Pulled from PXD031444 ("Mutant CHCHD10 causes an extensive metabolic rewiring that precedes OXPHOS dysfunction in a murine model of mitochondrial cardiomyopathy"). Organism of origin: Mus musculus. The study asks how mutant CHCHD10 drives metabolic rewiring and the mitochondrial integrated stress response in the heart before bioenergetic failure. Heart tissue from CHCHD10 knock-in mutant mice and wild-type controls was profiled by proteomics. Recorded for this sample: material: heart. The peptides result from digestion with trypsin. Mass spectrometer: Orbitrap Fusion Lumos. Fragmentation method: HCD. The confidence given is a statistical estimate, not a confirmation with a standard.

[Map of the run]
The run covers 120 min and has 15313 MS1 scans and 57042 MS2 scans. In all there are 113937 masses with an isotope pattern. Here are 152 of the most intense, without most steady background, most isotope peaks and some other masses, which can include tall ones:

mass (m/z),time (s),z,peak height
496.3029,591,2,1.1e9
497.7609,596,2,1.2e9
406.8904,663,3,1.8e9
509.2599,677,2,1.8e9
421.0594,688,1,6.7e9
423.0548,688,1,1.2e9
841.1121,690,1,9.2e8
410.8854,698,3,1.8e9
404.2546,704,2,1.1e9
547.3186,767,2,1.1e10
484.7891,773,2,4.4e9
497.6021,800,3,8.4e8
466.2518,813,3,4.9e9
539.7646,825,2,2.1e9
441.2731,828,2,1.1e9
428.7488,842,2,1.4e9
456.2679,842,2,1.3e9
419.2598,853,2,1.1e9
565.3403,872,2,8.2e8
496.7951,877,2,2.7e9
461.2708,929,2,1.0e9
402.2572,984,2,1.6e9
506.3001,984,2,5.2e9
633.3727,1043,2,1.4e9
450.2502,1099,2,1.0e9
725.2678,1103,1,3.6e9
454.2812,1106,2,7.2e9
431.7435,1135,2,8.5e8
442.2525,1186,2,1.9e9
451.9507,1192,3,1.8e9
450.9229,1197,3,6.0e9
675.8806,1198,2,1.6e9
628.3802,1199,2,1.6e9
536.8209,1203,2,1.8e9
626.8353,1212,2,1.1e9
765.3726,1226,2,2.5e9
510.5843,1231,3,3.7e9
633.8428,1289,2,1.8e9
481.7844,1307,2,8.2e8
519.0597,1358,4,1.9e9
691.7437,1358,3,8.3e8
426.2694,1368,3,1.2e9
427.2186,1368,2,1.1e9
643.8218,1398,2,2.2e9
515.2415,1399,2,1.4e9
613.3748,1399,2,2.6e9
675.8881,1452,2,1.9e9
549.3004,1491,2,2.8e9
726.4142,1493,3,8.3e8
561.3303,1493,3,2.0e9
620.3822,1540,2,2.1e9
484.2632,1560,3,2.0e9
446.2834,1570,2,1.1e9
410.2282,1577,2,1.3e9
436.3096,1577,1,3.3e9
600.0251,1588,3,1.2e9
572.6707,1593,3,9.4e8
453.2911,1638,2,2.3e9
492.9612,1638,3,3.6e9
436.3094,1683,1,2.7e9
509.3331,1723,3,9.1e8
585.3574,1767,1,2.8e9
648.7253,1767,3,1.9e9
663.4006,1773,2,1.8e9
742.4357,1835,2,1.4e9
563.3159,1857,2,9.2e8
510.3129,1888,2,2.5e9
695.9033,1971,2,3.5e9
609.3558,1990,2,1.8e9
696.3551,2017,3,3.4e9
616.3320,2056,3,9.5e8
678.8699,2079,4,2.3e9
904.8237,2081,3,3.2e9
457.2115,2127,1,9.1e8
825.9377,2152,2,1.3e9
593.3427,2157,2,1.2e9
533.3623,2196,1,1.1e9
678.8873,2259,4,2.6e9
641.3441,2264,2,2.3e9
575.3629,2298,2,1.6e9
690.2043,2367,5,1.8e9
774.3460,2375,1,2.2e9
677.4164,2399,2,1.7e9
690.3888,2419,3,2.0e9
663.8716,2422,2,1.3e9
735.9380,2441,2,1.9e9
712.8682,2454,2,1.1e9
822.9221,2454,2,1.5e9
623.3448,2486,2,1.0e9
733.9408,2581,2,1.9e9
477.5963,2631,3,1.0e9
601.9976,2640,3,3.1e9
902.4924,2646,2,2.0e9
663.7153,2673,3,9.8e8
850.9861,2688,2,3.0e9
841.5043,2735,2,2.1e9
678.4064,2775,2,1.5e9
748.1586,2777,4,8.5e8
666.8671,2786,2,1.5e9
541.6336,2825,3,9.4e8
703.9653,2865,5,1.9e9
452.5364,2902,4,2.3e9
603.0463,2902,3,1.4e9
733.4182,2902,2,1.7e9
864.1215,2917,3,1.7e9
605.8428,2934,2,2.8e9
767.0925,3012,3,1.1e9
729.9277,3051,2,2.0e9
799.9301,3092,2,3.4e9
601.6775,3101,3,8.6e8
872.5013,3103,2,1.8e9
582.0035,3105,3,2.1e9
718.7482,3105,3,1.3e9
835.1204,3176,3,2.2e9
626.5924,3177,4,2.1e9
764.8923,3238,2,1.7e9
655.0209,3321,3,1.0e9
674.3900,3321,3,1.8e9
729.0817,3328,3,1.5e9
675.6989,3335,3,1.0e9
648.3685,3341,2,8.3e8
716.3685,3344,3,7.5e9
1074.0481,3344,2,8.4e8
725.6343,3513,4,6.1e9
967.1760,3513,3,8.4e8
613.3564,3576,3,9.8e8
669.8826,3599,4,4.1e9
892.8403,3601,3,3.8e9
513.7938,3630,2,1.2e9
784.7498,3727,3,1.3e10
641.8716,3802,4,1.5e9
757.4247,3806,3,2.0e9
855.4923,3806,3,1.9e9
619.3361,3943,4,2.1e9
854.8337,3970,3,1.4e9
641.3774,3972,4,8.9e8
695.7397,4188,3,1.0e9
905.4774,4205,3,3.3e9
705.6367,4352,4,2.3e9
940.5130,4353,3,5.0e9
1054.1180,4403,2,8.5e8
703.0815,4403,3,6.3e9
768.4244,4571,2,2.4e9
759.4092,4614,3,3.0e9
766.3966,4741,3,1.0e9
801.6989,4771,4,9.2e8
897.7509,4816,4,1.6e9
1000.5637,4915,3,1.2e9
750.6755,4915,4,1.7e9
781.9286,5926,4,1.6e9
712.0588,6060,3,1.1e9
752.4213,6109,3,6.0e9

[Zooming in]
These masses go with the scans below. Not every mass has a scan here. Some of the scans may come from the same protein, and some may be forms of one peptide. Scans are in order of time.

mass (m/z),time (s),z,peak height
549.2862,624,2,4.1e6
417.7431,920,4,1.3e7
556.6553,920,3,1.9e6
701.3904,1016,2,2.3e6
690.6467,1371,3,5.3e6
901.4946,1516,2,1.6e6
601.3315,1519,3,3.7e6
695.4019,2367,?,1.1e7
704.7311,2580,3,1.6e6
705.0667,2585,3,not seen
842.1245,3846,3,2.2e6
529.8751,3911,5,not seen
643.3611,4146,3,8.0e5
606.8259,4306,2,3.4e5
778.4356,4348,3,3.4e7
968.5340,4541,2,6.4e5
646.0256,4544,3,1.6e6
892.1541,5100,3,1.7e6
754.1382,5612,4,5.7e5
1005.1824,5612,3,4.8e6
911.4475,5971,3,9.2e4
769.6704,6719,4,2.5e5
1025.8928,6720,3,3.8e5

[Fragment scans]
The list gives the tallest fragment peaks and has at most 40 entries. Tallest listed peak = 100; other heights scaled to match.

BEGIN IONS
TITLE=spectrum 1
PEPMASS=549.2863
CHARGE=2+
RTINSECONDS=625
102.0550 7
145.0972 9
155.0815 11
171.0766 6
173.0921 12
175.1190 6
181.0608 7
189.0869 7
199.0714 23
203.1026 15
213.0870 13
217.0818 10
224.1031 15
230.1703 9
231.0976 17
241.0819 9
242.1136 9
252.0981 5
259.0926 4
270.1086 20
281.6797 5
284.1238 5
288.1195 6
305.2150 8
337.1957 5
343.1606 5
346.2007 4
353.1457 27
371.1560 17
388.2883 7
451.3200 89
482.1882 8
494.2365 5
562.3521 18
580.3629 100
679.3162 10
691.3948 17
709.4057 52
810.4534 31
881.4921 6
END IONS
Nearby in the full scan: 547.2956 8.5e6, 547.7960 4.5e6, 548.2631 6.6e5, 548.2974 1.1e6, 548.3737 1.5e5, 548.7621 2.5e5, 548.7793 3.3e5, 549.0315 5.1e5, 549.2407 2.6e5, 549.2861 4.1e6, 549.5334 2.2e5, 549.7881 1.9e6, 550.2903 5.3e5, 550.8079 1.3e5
Putative IDs:
1. ESATEEK(tmtpro) [99%]
Fragment matches: 102.0550 = a1 | 145.0972 = int AT-CO | 155.0815 = int AT-H2O | 173.0921 = int AT | 189.0869 = a2 | 199.0714 = b2-H2O | 203.1026 = int TE-CO | 213.0870 = int TE-H2O | 217.0818 = b2 | 231.0976 = int TE | 241.0819 = int EE-H2O | 259.0926 = int EE | 270.1086 = b3-H2O | 288.1195 = b3 | 305.2150 = cleaved tag | 371.1560 = b4-H2O | 451.3200 = y1 | 562.3521 = y2-H2O | 580.3629 = y2 | 691.3948 = y3-H2O | 709.4057 = y3 | 810.4534 = y4 | 881.4921 = y5

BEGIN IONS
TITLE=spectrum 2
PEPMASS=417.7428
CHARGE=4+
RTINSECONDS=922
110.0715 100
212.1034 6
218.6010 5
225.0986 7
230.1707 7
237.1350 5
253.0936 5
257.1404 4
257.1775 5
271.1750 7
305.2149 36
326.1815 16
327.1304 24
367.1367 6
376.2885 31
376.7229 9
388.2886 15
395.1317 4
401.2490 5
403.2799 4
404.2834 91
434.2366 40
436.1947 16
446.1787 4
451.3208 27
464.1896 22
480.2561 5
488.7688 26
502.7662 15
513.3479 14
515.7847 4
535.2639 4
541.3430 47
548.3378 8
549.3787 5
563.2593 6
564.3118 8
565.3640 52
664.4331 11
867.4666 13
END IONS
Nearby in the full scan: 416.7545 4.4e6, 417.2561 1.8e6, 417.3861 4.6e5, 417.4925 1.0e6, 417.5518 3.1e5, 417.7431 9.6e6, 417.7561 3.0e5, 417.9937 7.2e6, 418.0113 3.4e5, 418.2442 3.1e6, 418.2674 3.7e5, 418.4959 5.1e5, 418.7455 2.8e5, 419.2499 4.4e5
Putative IDs:
1. (tmtpro)-VHPNDHVNK(tmtpro) [99%]
Fragment matches: 110.0715 = imm(H) | 212.1034 = int PN | 225.0986 = int DH-CO | 237.1350 = int HV | 253.0936 = int DH | 271.1750 = b2^2 | 305.2149 = cleaved tag | 327.1304 = int PND | 367.1367 = int NDH | 376.2885 = a1 | 376.7229 = b4^2 | 401.2490 = y4^2 | 404.2834 = b1 | 434.2366 = b5^2 | 451.3208 = y1 | 464.1896 = int HPND | 502.7662 = b6^2 | 513.3479 = a2 | 515.7847 = y6^2 | 541.3430 = b2 | 548.3378 = y2-NH3 | 563.2593 = int PNDHV | 564.3118 = y7^2 | 565.3640 = y2 | 664.4331 = y3 | 867.4666 = b5

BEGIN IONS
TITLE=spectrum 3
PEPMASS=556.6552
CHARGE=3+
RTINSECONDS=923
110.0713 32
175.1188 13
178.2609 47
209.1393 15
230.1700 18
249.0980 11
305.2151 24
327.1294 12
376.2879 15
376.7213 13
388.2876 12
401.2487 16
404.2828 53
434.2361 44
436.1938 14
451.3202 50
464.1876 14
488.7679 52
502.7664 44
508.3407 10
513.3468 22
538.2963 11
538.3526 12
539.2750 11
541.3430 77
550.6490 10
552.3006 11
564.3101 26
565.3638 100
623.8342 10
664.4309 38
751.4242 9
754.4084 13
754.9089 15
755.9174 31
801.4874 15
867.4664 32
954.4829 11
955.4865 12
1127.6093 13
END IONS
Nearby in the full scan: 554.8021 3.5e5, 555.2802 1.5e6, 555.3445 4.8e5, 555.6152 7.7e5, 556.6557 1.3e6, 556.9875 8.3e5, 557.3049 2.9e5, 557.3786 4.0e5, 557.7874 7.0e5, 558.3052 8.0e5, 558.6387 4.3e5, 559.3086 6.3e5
Same neutral mass as scan 2, at another charge and at about the same time. Shared peaks include that scan's b5, b5^2, b6^2, y1, y2, y3, y4^2 and y7^2.
Putative IDs:
1. (tmtpro)-VHPNDHVNK(tmtpro) [99%]
Fragment matches: 110.0713 = imm(H) | 305.2151 = cleaved tag | 327.1294 = int PND | 376.2879 = a1 | 376.7213 = b4^2 | 401.2487 = y4^2 | 404.2828 = b1 | 434.2361 = b5^2 | 451.3202 = y1 | 464.1876 = int HPND | 502.7664 = b6^2 | 513.3468 = a2 | 541.3430 = b2 | 550.6490 = parent-H2O^3 | 552.3006 = b7^2 | 564.3101 = y7^2 | 565.3638 = y2 | 623.8342 = y8-H2O^2 | 664.4309 = y3 | 801.4874 = y4 | 867.4664 = b5 | 1127.6093 = y7

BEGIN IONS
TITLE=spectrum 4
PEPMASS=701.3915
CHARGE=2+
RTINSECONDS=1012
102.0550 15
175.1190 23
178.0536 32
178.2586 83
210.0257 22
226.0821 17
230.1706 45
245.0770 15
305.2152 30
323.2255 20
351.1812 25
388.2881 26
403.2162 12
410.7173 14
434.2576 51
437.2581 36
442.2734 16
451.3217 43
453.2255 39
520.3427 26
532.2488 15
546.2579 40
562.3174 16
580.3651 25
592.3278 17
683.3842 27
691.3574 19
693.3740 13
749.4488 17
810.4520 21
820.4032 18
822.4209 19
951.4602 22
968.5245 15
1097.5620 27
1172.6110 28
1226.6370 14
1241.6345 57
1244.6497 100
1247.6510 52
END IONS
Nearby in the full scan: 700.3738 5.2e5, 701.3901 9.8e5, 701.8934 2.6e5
Relative to scan 1, this peptide measures about 304.21 Da heavier. Shared peaks include that scan's y1, y2 and y4. Moved by the same mass: that scan's b3 to 592.3278.
Putative IDs:
1. (tmtpro)-ESATEEK(tmtpro) [99%]
Fragment matches: 102.0550 = imm(E) | 305.2152 = cleaved tag | 434.2576 = b1 | 451.3217 = y1 | 580.3651 = y2 | 592.3278 = b3 | 693.3740 = b4 | 810.4520 = y4 | 822.4209 = b5 | 951.4602 = b6 | 968.5245 = y6

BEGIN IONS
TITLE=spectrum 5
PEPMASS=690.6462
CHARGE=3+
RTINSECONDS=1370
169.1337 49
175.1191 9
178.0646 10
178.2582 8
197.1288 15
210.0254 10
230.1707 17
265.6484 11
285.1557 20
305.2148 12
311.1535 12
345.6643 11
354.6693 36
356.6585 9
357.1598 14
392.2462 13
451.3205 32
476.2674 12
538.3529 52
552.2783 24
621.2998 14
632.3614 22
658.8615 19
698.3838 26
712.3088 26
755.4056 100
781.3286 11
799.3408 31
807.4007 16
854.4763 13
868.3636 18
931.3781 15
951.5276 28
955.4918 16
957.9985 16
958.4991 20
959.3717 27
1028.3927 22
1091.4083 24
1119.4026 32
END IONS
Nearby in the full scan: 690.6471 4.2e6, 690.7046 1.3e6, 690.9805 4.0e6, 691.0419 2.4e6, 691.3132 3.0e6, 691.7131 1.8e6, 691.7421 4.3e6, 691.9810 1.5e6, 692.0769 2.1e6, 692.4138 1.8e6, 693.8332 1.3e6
Putative IDs:
1. (tmtpro)-SC(cam)C(cam)SC(cam)C(cam)PVGC(cam)SK(tmtpro) [99%]
Fragment matches: 169.1337 = int PV-CO | 197.1288 = int PV | 305.2148 = cleaved tag | 357.1598 = int C(cam)PV | 392.2462 = b1 | 451.3205 = y1 | 476.2674 = y6^2 | 538.3529 = y2 | 552.2783 = b2 | 698.3838 = y3 | 712.3088 = b3 | 755.4056 = y4 | 781.3286 = b4-H2O | 799.3408 = b4 | 854.4763 = y5 | 931.3781 = a5 | 951.5276 = y6 | 959.3717 = b5 | 1091.4083 = a6 | 1119.4026 = b6

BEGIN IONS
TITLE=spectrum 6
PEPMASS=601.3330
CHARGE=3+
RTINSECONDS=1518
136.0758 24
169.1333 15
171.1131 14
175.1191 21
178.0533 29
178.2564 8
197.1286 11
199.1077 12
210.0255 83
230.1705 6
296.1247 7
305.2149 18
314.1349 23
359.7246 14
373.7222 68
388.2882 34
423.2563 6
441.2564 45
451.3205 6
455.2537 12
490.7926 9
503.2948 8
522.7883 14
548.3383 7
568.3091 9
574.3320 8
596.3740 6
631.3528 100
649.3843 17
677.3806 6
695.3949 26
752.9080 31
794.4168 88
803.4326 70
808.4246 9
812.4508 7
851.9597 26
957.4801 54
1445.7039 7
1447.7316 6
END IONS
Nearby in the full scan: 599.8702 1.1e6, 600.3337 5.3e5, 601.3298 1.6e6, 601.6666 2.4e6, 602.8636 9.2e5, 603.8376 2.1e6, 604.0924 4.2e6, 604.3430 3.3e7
Putative IDs:
1. VPTDK(tmtpro)YYGAQTVR [99%]
Fragment matches: 136.0758 = imm(Y) | 169.1333 = a2 | 171.1131 = int PT-CO | 175.1191 = y1 | 197.1286 = b2 | 199.1077 = int PT | 296.1247 = int PTD-H2O | 305.2149 = cleaved tag | 314.1349 = int PTD | 423.2563 = b5^2 | 503.2948 = y4 | 548.3383 = int DK(tmtpro) | 568.3091 = y12^3 | 574.3320 = y5 | 596.3740 = int K(tmtpro)Y | 631.3528 = y6 | 649.3843 = int TDK(tmtpro) | 695.3949 = y9^2 | 752.9080 = y10^2 | 794.4168 = y7 | 803.4326 = y11^2 | 812.4508 = int TDK(tmtpro)Y | 851.9597 = y12^2 | 957.4801 = y8

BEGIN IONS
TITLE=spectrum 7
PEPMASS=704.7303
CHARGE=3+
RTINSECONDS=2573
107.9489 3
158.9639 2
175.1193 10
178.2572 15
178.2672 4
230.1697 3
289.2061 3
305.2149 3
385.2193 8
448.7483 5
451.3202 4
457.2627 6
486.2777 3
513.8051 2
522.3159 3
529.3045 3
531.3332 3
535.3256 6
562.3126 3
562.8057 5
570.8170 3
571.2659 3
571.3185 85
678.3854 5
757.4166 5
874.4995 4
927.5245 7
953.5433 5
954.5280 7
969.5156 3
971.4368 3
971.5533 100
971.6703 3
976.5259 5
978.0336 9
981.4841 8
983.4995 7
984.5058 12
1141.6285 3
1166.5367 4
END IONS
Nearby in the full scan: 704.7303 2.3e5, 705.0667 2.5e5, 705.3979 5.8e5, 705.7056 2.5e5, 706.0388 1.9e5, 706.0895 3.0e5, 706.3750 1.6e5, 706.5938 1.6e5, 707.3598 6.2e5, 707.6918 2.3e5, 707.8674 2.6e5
Putative IDs:
1. (tmtpro)-SHLDRIDPPTVTITSR [90%]
Fragment matches: 175.1193 = y1 | 305.2149 = cleaved tag | 385.2193 = int LDR | 448.7483 = b5-NH3^2 | 457.2627 = b5^2 | 486.2777 = y9^2 | 513.8051 = b6^2 | 529.3045 = b2 | 562.3126 = b7-H2O^2 | 562.8057 = b7-NH3^2 | 571.3185 = b7^2 | 678.3854 = y12^2 | 757.4166 = b4 | 874.4995 = y8 | 953.5433 = y9-H2O | 954.5280 = y9-NH3 | 971.5533 = y9 | 1141.6285 = b7

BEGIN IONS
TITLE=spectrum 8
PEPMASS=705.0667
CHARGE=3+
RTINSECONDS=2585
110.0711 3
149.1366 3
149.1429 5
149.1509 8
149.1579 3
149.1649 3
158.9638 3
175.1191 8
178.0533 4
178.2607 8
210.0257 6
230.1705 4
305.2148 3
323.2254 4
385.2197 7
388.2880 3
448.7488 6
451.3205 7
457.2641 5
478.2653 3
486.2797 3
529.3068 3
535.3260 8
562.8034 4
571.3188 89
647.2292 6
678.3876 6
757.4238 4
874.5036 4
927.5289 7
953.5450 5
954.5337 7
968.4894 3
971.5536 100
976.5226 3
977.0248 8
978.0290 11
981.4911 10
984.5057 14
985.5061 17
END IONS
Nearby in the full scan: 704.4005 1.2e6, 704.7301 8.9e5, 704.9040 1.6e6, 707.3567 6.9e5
Putative IDs:
1. (tmtpro)-SHLDRIDPPTVTITSR at M+1 [90%]
Fragment matches: 110.0711 = imm(H) | 175.1191 = y1 | 305.2148 = cleaved tag | 385.2197 = int LDR | 448.7488 = b5-NH3^2 | 457.2641 = b5^2 | 486.2797 = y9^2 | 529.3068 = b2 | 562.8034 = b7-NH3^2 | 571.3188 = b7^2 | 678.3876 = y12^2 | 757.4238 = b4 | 874.5036 = y8 | 953.5450 = y9-H2O | 954.5337 = y9-NH3 | 971.5536 = y9

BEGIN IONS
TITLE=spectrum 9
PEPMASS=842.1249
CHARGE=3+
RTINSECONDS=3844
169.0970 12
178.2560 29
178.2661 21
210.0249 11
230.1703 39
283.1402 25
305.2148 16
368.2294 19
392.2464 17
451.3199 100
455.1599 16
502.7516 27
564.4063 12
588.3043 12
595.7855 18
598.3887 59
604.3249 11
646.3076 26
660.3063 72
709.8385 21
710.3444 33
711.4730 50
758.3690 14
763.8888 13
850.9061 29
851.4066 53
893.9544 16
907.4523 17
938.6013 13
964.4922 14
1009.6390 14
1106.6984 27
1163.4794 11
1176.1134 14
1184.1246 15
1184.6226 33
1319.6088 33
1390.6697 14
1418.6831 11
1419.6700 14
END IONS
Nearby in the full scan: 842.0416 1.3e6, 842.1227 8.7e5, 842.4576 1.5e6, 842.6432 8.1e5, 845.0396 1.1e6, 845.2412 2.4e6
Putative IDs:
1. (tmtpro)-SPDREDGEEVPAGGILFK(tmtpro) [99%]
Fragment matches: 169.0970 = int PA | 283.1402 = int PAGG | 305.2148 = cleaved tag | 392.2464 = b1 | 451.3199 = y1 | 502.7516 = b6^2 | 595.7855 = b8^2 | 598.3887 = y2 | 604.3249 = b3 | 660.3063 = b9^2 | 709.8385 = b10^2 | 710.3444 = b10^2 13C | 711.4730 = y3 | 758.3690 = b11^2 | 850.9061 = b14^2 | 851.4066 = b14^2 13C | 907.4523 = b15^2 | 938.6013 = y6 | 1009.6390 = y7 | 1106.6984 = y8 | 1319.6088 = b9 | 1390.6697 = a10 | 1418.6831 = b10

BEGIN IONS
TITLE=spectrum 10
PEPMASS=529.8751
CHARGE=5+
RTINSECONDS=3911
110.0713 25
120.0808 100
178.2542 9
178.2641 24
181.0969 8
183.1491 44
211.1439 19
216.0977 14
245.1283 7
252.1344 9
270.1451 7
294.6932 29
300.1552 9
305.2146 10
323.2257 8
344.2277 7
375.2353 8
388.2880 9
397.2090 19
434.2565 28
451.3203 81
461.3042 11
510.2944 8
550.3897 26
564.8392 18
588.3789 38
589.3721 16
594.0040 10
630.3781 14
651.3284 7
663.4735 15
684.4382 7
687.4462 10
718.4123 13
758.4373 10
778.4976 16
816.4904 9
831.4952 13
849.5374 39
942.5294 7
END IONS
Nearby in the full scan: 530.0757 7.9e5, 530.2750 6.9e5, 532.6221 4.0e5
Putative IDs:
1. SQSSNDTFPTAMHIAAAVEVHK(tmtpro) [90%]
Fragment matches: 110.0713 = imm(H) | 120.0808 = imm(F) | 216.0977 = b2 | 245.1283 = int FP | 252.1344 = int PTA-H2O | 270.1451 = int PTA | 294.6932 = y2^2 | 300.1552 = int AVE | 305.2146 = cleaved tag | 344.2277 = y3^2 | 451.3203 = y1 | 564.8392 = y8^2 | 588.3789 = y2 | 651.3284 = int PTAMHI | 687.4462 = y3 | 816.4904 = y4

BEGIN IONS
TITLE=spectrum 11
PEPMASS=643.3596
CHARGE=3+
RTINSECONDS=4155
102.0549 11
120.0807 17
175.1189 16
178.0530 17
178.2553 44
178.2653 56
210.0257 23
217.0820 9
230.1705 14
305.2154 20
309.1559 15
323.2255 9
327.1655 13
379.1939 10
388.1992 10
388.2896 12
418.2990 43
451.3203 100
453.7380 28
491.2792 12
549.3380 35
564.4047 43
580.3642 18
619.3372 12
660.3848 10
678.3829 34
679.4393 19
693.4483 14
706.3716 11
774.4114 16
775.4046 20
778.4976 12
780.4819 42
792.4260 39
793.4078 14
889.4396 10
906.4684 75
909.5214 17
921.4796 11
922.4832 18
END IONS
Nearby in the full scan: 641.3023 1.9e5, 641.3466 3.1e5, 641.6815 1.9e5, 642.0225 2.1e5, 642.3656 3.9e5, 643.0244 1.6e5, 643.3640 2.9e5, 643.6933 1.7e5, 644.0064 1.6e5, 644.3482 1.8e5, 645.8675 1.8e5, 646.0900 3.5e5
Putative IDs:
1. (tmtpro)-IMENNLESELK(tmtpro) [99%]
Fragment matches: 102.0549 = imm(E) | 217.0820 = int ES | 305.2154 = cleaved tag | 418.2990 = b1 | 451.3203 = y1 | 549.3380 = b2 | 564.4047 = y2 | 678.3829 = b3 | 693.4483 = y3 | 774.4114 = b4-H2O | 775.4046 = b4-NH3 | 780.4819 = y4 | 792.4260 = b4 | 889.4396 = b5-NH3 | 906.4684 = b5 | 909.5214 = y5

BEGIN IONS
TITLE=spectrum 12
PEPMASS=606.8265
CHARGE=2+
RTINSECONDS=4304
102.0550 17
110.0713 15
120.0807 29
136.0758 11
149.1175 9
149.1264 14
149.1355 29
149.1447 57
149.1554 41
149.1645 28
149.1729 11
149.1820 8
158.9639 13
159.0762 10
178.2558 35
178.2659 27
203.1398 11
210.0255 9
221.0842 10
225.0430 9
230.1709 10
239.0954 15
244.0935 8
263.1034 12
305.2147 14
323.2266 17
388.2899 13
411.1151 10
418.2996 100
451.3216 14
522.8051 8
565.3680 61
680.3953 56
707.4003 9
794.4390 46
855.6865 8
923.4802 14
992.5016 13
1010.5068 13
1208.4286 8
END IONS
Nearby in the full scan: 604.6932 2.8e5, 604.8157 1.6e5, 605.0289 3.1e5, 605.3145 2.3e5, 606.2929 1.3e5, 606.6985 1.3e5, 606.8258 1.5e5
Putative IDs:
1. (tmtpro)-IFDNESAI [99%]
Fragment matches: 102.0550 = imm(E) | 120.0807 = imm(F) | 159.0762 = int SA | 203.1398 = y2 | 244.0935 = int NE | 263.1034 = int FD | 305.2147 = cleaved tag | 418.2996 = b1 | 565.3680 = b2 | 680.3953 = b3 | 794.4390 = b4 | 923.4802 = b5 | 992.5016 = b6-H2O | 1010.5068 = b6

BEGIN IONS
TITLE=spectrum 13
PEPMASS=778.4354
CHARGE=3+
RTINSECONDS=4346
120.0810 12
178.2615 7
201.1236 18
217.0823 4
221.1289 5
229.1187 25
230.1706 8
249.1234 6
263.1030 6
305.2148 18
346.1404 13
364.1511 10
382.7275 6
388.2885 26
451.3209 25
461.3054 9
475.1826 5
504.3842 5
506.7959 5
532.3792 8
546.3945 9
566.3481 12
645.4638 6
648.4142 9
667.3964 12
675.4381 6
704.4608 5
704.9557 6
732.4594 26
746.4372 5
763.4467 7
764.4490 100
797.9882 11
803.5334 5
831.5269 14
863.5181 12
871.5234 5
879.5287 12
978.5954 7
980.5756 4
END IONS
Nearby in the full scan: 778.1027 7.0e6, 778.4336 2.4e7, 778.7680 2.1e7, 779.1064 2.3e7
Putative IDs:
1. VEFDTFGELK(tmtpro)VPTDK(tmtpro) [99%]
Fragment matches: 120.0810 = imm(F) | 201.1236 = a2 | 217.0823 = int DT | 221.1289 = int TF-CO | 229.1187 = b2 | 249.1234 = int TF | 263.1030 = int FD | 305.2148 = cleaved tag | 346.1404 = int FDT-H2O | 364.1511 = int FDT | 382.7275 = y4^2 | 451.3209 = y1 | 504.3842 = int K(tmtpro)V-CO | 532.3792 = int K(tmtpro)V | 546.3945 = int LK(tmtpro) | 566.3481 = y2 | 645.4638 = int LK(tmtpro)V | 648.4142 = y6^2 | 667.3964 = y3 | 675.4381 = int ELK(tmtpro) | 704.9557 = y7^2 | 732.4594 = int GELK(tmtpro) | 746.4372 = y4-H2O | 764.4490 = y4 | 797.9882 = y9^2 | 863.5181 = y5 | 871.5234 = y10^2

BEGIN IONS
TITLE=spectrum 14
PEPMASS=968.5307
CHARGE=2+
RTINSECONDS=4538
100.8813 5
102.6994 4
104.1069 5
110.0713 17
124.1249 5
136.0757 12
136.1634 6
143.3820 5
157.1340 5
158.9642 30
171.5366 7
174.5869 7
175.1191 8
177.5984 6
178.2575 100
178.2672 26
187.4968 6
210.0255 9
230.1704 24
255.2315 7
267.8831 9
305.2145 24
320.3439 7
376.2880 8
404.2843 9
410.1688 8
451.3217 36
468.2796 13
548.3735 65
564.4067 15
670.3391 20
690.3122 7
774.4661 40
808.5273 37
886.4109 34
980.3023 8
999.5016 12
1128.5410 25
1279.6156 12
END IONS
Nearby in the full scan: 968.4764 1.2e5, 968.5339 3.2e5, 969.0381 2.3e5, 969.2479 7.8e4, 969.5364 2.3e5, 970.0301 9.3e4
Putative IDs:
1. (tmtpro)-YSDTDIEPFLK(tmtpro) [99%]
Fragment matches: 136.0757 = imm(Y) | 305.2145 = cleaved tag | 451.3217 = y1 | 468.2796 = b1 | 564.4067 = y2 | 670.3391 = b3 | 808.5273 = y4 | 886.4109 = b5 | 999.5016 = b6 | 1128.5410 = b7

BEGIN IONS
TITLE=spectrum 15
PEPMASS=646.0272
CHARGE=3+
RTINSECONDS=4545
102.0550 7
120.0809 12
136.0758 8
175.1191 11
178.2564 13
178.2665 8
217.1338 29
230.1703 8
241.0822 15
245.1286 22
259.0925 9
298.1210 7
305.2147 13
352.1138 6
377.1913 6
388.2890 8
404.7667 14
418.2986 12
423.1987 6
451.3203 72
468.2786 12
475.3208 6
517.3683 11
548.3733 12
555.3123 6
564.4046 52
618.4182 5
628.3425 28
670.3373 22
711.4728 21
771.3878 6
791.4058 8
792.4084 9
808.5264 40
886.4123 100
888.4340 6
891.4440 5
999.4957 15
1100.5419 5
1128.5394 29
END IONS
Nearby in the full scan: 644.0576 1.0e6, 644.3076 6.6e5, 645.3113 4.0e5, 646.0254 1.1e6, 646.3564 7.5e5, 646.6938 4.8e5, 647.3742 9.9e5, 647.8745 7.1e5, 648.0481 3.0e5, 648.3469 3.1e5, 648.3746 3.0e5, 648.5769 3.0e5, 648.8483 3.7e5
The same neutral mass as scan 14, in a different charge state and at about the same time. Recurring here: scan 14's b1, b3, b5, b6, b7, y1, y2 and y4.
Putative IDs:
1. (tmtpro)-YSDTDIEPFLK(tmtpro) [99%]
Fragment matches: 102.0550 = imm(E) | 120.0809 = imm(F) | 136.0758 = imm(Y) | 217.1338 = int PF-CO | 245.1286 = int PF | 305.2147 = cleaved tag | 404.7667 = y4^2 | 451.3203 = y1 | 468.2786 = b1 | 555.3123 = b2 | 564.4046 = y2 | 670.3373 = b3 | 711.4728 = y3 | 771.3878 = b4 | 808.5264 = y4 | 886.4123 = b5 | 999.4957 = b6 | 1100.5419 = a7 | 1128.5394 = b7

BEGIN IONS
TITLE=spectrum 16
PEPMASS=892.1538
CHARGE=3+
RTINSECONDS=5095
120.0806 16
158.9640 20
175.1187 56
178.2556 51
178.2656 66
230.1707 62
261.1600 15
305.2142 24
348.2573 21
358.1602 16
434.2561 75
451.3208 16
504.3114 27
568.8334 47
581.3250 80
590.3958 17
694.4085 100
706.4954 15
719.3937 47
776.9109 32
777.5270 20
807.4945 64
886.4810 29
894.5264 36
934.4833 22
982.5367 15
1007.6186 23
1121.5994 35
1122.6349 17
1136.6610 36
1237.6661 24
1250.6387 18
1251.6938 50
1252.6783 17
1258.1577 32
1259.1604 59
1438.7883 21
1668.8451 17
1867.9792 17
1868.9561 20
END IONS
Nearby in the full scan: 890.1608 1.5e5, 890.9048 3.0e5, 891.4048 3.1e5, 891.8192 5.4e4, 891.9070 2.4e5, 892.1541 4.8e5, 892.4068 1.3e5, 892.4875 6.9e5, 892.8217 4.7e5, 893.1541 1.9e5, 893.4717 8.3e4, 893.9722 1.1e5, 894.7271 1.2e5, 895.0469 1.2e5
Putative IDs:
1. (tmtpro)-EFLLSLDDSVDETEAVK(tmtpro)R [99%]
Fragment matches: 120.0806 = imm(F) | 175.1187 = y1 | 261.1600 = int FL | 305.2142 = cleaved tag | 434.2561 = b1 | 504.3114 = y6^2 | 568.8334 = y7^2 | 581.3250 = b2 | 590.3958 = y2-NH3 | 694.4085 = b3 | 706.4954 = y3 | 719.3937 = y10^2 | 776.9109 = y11^2 | 777.5270 = y4 | 807.4945 = b4 | 886.4810 = parent-NH3^3 | 894.5264 = b5 | 934.4833 = y14^2 | 1007.6186 = b6 | 1122.6349 = b7 | 1136.6610 = y7 | 1237.6661 = b8 | 1251.6938 = y8 | 1867.9792 = y14

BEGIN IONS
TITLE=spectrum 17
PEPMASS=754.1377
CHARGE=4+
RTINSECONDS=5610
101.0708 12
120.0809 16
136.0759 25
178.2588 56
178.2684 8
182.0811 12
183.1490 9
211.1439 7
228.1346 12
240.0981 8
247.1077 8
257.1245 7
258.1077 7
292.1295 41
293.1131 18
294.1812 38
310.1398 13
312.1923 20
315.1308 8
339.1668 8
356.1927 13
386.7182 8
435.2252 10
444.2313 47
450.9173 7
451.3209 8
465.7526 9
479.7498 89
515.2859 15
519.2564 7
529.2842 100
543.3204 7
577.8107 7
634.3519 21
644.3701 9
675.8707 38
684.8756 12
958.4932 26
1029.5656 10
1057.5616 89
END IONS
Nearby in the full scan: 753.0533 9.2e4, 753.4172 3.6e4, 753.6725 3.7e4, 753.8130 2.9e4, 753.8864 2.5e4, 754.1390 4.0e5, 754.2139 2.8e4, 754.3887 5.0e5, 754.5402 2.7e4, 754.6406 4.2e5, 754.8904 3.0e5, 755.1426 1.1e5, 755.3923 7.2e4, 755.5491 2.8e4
Putative IDs:
1. (tmtpro)-THTQDAVPLTLGQEFSGYVQQVQY [90%]
Fragment matches: 101.0708 = imm(Q) | 120.0809 = imm(F) | 136.0759 = imm(Y) | 182.0811 = y1 | 183.1490 = int PL-CO | 211.1439 = int PL | 228.1346 = int VQ | 240.0981 = int QE-H2O | 257.1245 = int QQ | 258.1077 = int QE | 292.1295 = y2-H2O | 293.1131 = y2-NH3 | 294.1812 = int PLT-H2O | 310.1398 = y2 | 312.1923 = int PLT | 315.1308 = int QDA | 356.1927 = int VQQ | 386.7182 = b4^2 | 435.2252 = b5-H2O^2 | 444.2313 = b5^2 | 479.7498 = b6^2 | 519.2564 = y4-H2O | 529.2842 = b7^2 | 543.3204 = b2 | 577.8107 = b8^2 | 634.3519 = b9^2 | 644.3701 = b3 | 675.8707 = b10-H2O^2 | 684.8756 = b10^2 | 958.4932 = b6 | 1029.5656 = a7 | 1057.5616 = b7

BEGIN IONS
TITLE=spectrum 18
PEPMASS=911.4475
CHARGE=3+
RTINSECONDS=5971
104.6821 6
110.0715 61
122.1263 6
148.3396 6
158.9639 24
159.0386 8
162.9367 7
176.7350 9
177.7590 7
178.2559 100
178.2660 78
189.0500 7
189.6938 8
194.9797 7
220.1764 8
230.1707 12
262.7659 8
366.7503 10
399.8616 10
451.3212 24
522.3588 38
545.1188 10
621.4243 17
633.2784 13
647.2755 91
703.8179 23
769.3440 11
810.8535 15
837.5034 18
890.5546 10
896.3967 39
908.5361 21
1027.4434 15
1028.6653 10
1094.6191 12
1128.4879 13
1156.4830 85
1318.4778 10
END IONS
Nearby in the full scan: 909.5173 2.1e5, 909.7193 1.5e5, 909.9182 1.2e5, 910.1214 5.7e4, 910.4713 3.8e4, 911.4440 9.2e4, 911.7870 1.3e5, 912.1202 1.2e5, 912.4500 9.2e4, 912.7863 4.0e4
Putative IDs:
1. (tmtpro)-SEEMDMEHIMTWATDVAK(tmtpro) [99%]
Fragment matches: 110.0715 = imm(H) | 451.3212 = y1 | 522.3588 = y2 | 621.4243 = y3 | 647.2755 = b8^2 | 703.8179 = b9^2 | 769.3440 = b10^2 | 810.8535 = b11-H2O^2 | 837.5034 = y5 | 896.3967 = b5 | 908.5361 = y6 | 1027.4434 = b6 | 1094.6191 = y7 | 1128.4879 = a7 | 1156.4830 = b7

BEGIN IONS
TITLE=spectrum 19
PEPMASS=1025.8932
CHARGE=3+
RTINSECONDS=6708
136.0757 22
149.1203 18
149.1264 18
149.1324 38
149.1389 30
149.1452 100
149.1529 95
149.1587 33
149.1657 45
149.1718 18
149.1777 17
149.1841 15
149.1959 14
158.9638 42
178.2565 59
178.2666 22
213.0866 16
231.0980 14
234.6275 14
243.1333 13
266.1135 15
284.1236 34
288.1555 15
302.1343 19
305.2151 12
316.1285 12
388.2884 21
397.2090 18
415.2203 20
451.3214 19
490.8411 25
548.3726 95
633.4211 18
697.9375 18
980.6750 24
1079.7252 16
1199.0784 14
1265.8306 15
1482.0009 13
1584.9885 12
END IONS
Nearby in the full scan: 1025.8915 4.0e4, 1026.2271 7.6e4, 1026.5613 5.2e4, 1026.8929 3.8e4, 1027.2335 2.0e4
Putative IDs:
1. ETAIELGYLTAEQFDEWVK(tmtpro)PK(tmtpro) [90%]
Fragment matches: 136.0757 = imm(Y) | 213.0866 = b2-H2O | 231.0980 = b2 | 284.1236 = b3-H2O | 302.1343 = b3 | 305.2151 = cleaved tag | 397.2090 = b4-H2O | 415.2203 = b4 | 451.3214 = y1 | 490.8411 = y3^2 | 548.3726 = y2 | 633.4211 = y5^2 | 697.9375 = y6^2 | 980.6750 = y3 | 1265.8306 = y5

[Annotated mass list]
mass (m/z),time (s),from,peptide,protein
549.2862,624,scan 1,ESATEEK(tmtpro),Dctn2
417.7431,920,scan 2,(tmtpro)-VHPNDHVNK(tmtpro),Fh
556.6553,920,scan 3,(tmtpro)-VHPNDHVNK(tmtpro),Fh
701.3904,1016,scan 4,(tmtpro)-ESATEEK(tmtpro),Dctn2
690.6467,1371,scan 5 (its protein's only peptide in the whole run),(tmtpro)-SC(cam)C(cam)SC(cam)C(cam)PVGC(cam)SK(tmtpro),Mt1 (rests on one peptide)
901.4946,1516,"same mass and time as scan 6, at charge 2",VPTDK(tmtpro)YYGAQTVR,Fh
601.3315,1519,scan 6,VPTDK(tmtpro)YYGAQTVR,Fh
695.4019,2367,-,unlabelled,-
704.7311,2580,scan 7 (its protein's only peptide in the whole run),(tmtpro)-SHLDRIDPPTVTITSR,Azgp1 (rests on one peptide)
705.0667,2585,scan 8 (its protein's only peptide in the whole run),(tmtpro)-SHLDRIDPPTVTITSR at M+1,Azgp1 (rests on one peptide)
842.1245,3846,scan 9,(tmtpro)-SPDREDGEEVPAGGILFK(tmtpro),Synm
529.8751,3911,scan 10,SQSSNDTFPTAMHIAAAVEVHK(tmtpro),Fh
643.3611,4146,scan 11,(tmtpro)-IMENNLESELK(tmtpro),Dock7
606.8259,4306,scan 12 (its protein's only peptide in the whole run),(tmtpro)-IFDNESAI,Lpar6 (rests on one peptide)
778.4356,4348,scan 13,VEFDTFGELK(tmtpro)VPTDK(tmtpro),Fh
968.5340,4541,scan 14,(tmtpro)-YSDTDIEPFLK(tmtpro),Ckap5
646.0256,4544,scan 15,(tmtpro)-YSDTDIEPFLK(tmtpro),Ckap5
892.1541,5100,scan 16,(tmtpro)-EFLLSLDDSVDETEAVK(tmtpro)R,Srrt
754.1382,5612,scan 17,(tmtpro)-THTQDAVPLTLGQEFSGYVQQVQY,Fh
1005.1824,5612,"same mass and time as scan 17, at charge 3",(tmtpro)-THTQDAVPLTLGQEFSGYVQQVQY,Fh
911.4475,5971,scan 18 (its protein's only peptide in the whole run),(tmtpro)-SEEMDMEHIMTWATDVAK(tmtpro),Map3k20 (rests on one peptide)
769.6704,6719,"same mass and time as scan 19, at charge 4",ETAIELGYLTAEQFDEWVK(tmtpro)PK(tmtpro),Fh
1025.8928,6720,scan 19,ETAIELGYLTAEQFDEWVK(tmtpro)PK(tmtpro),Fh

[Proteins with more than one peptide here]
- Scans 2, 3, 6, 10, 13, 17 and 19: 6 peptides of Fumarate hydratase, mitochondrial (Fh, P97807). These scans cover residues 49-71, 172-202, 231-254 and 481-501 of its 507 residues.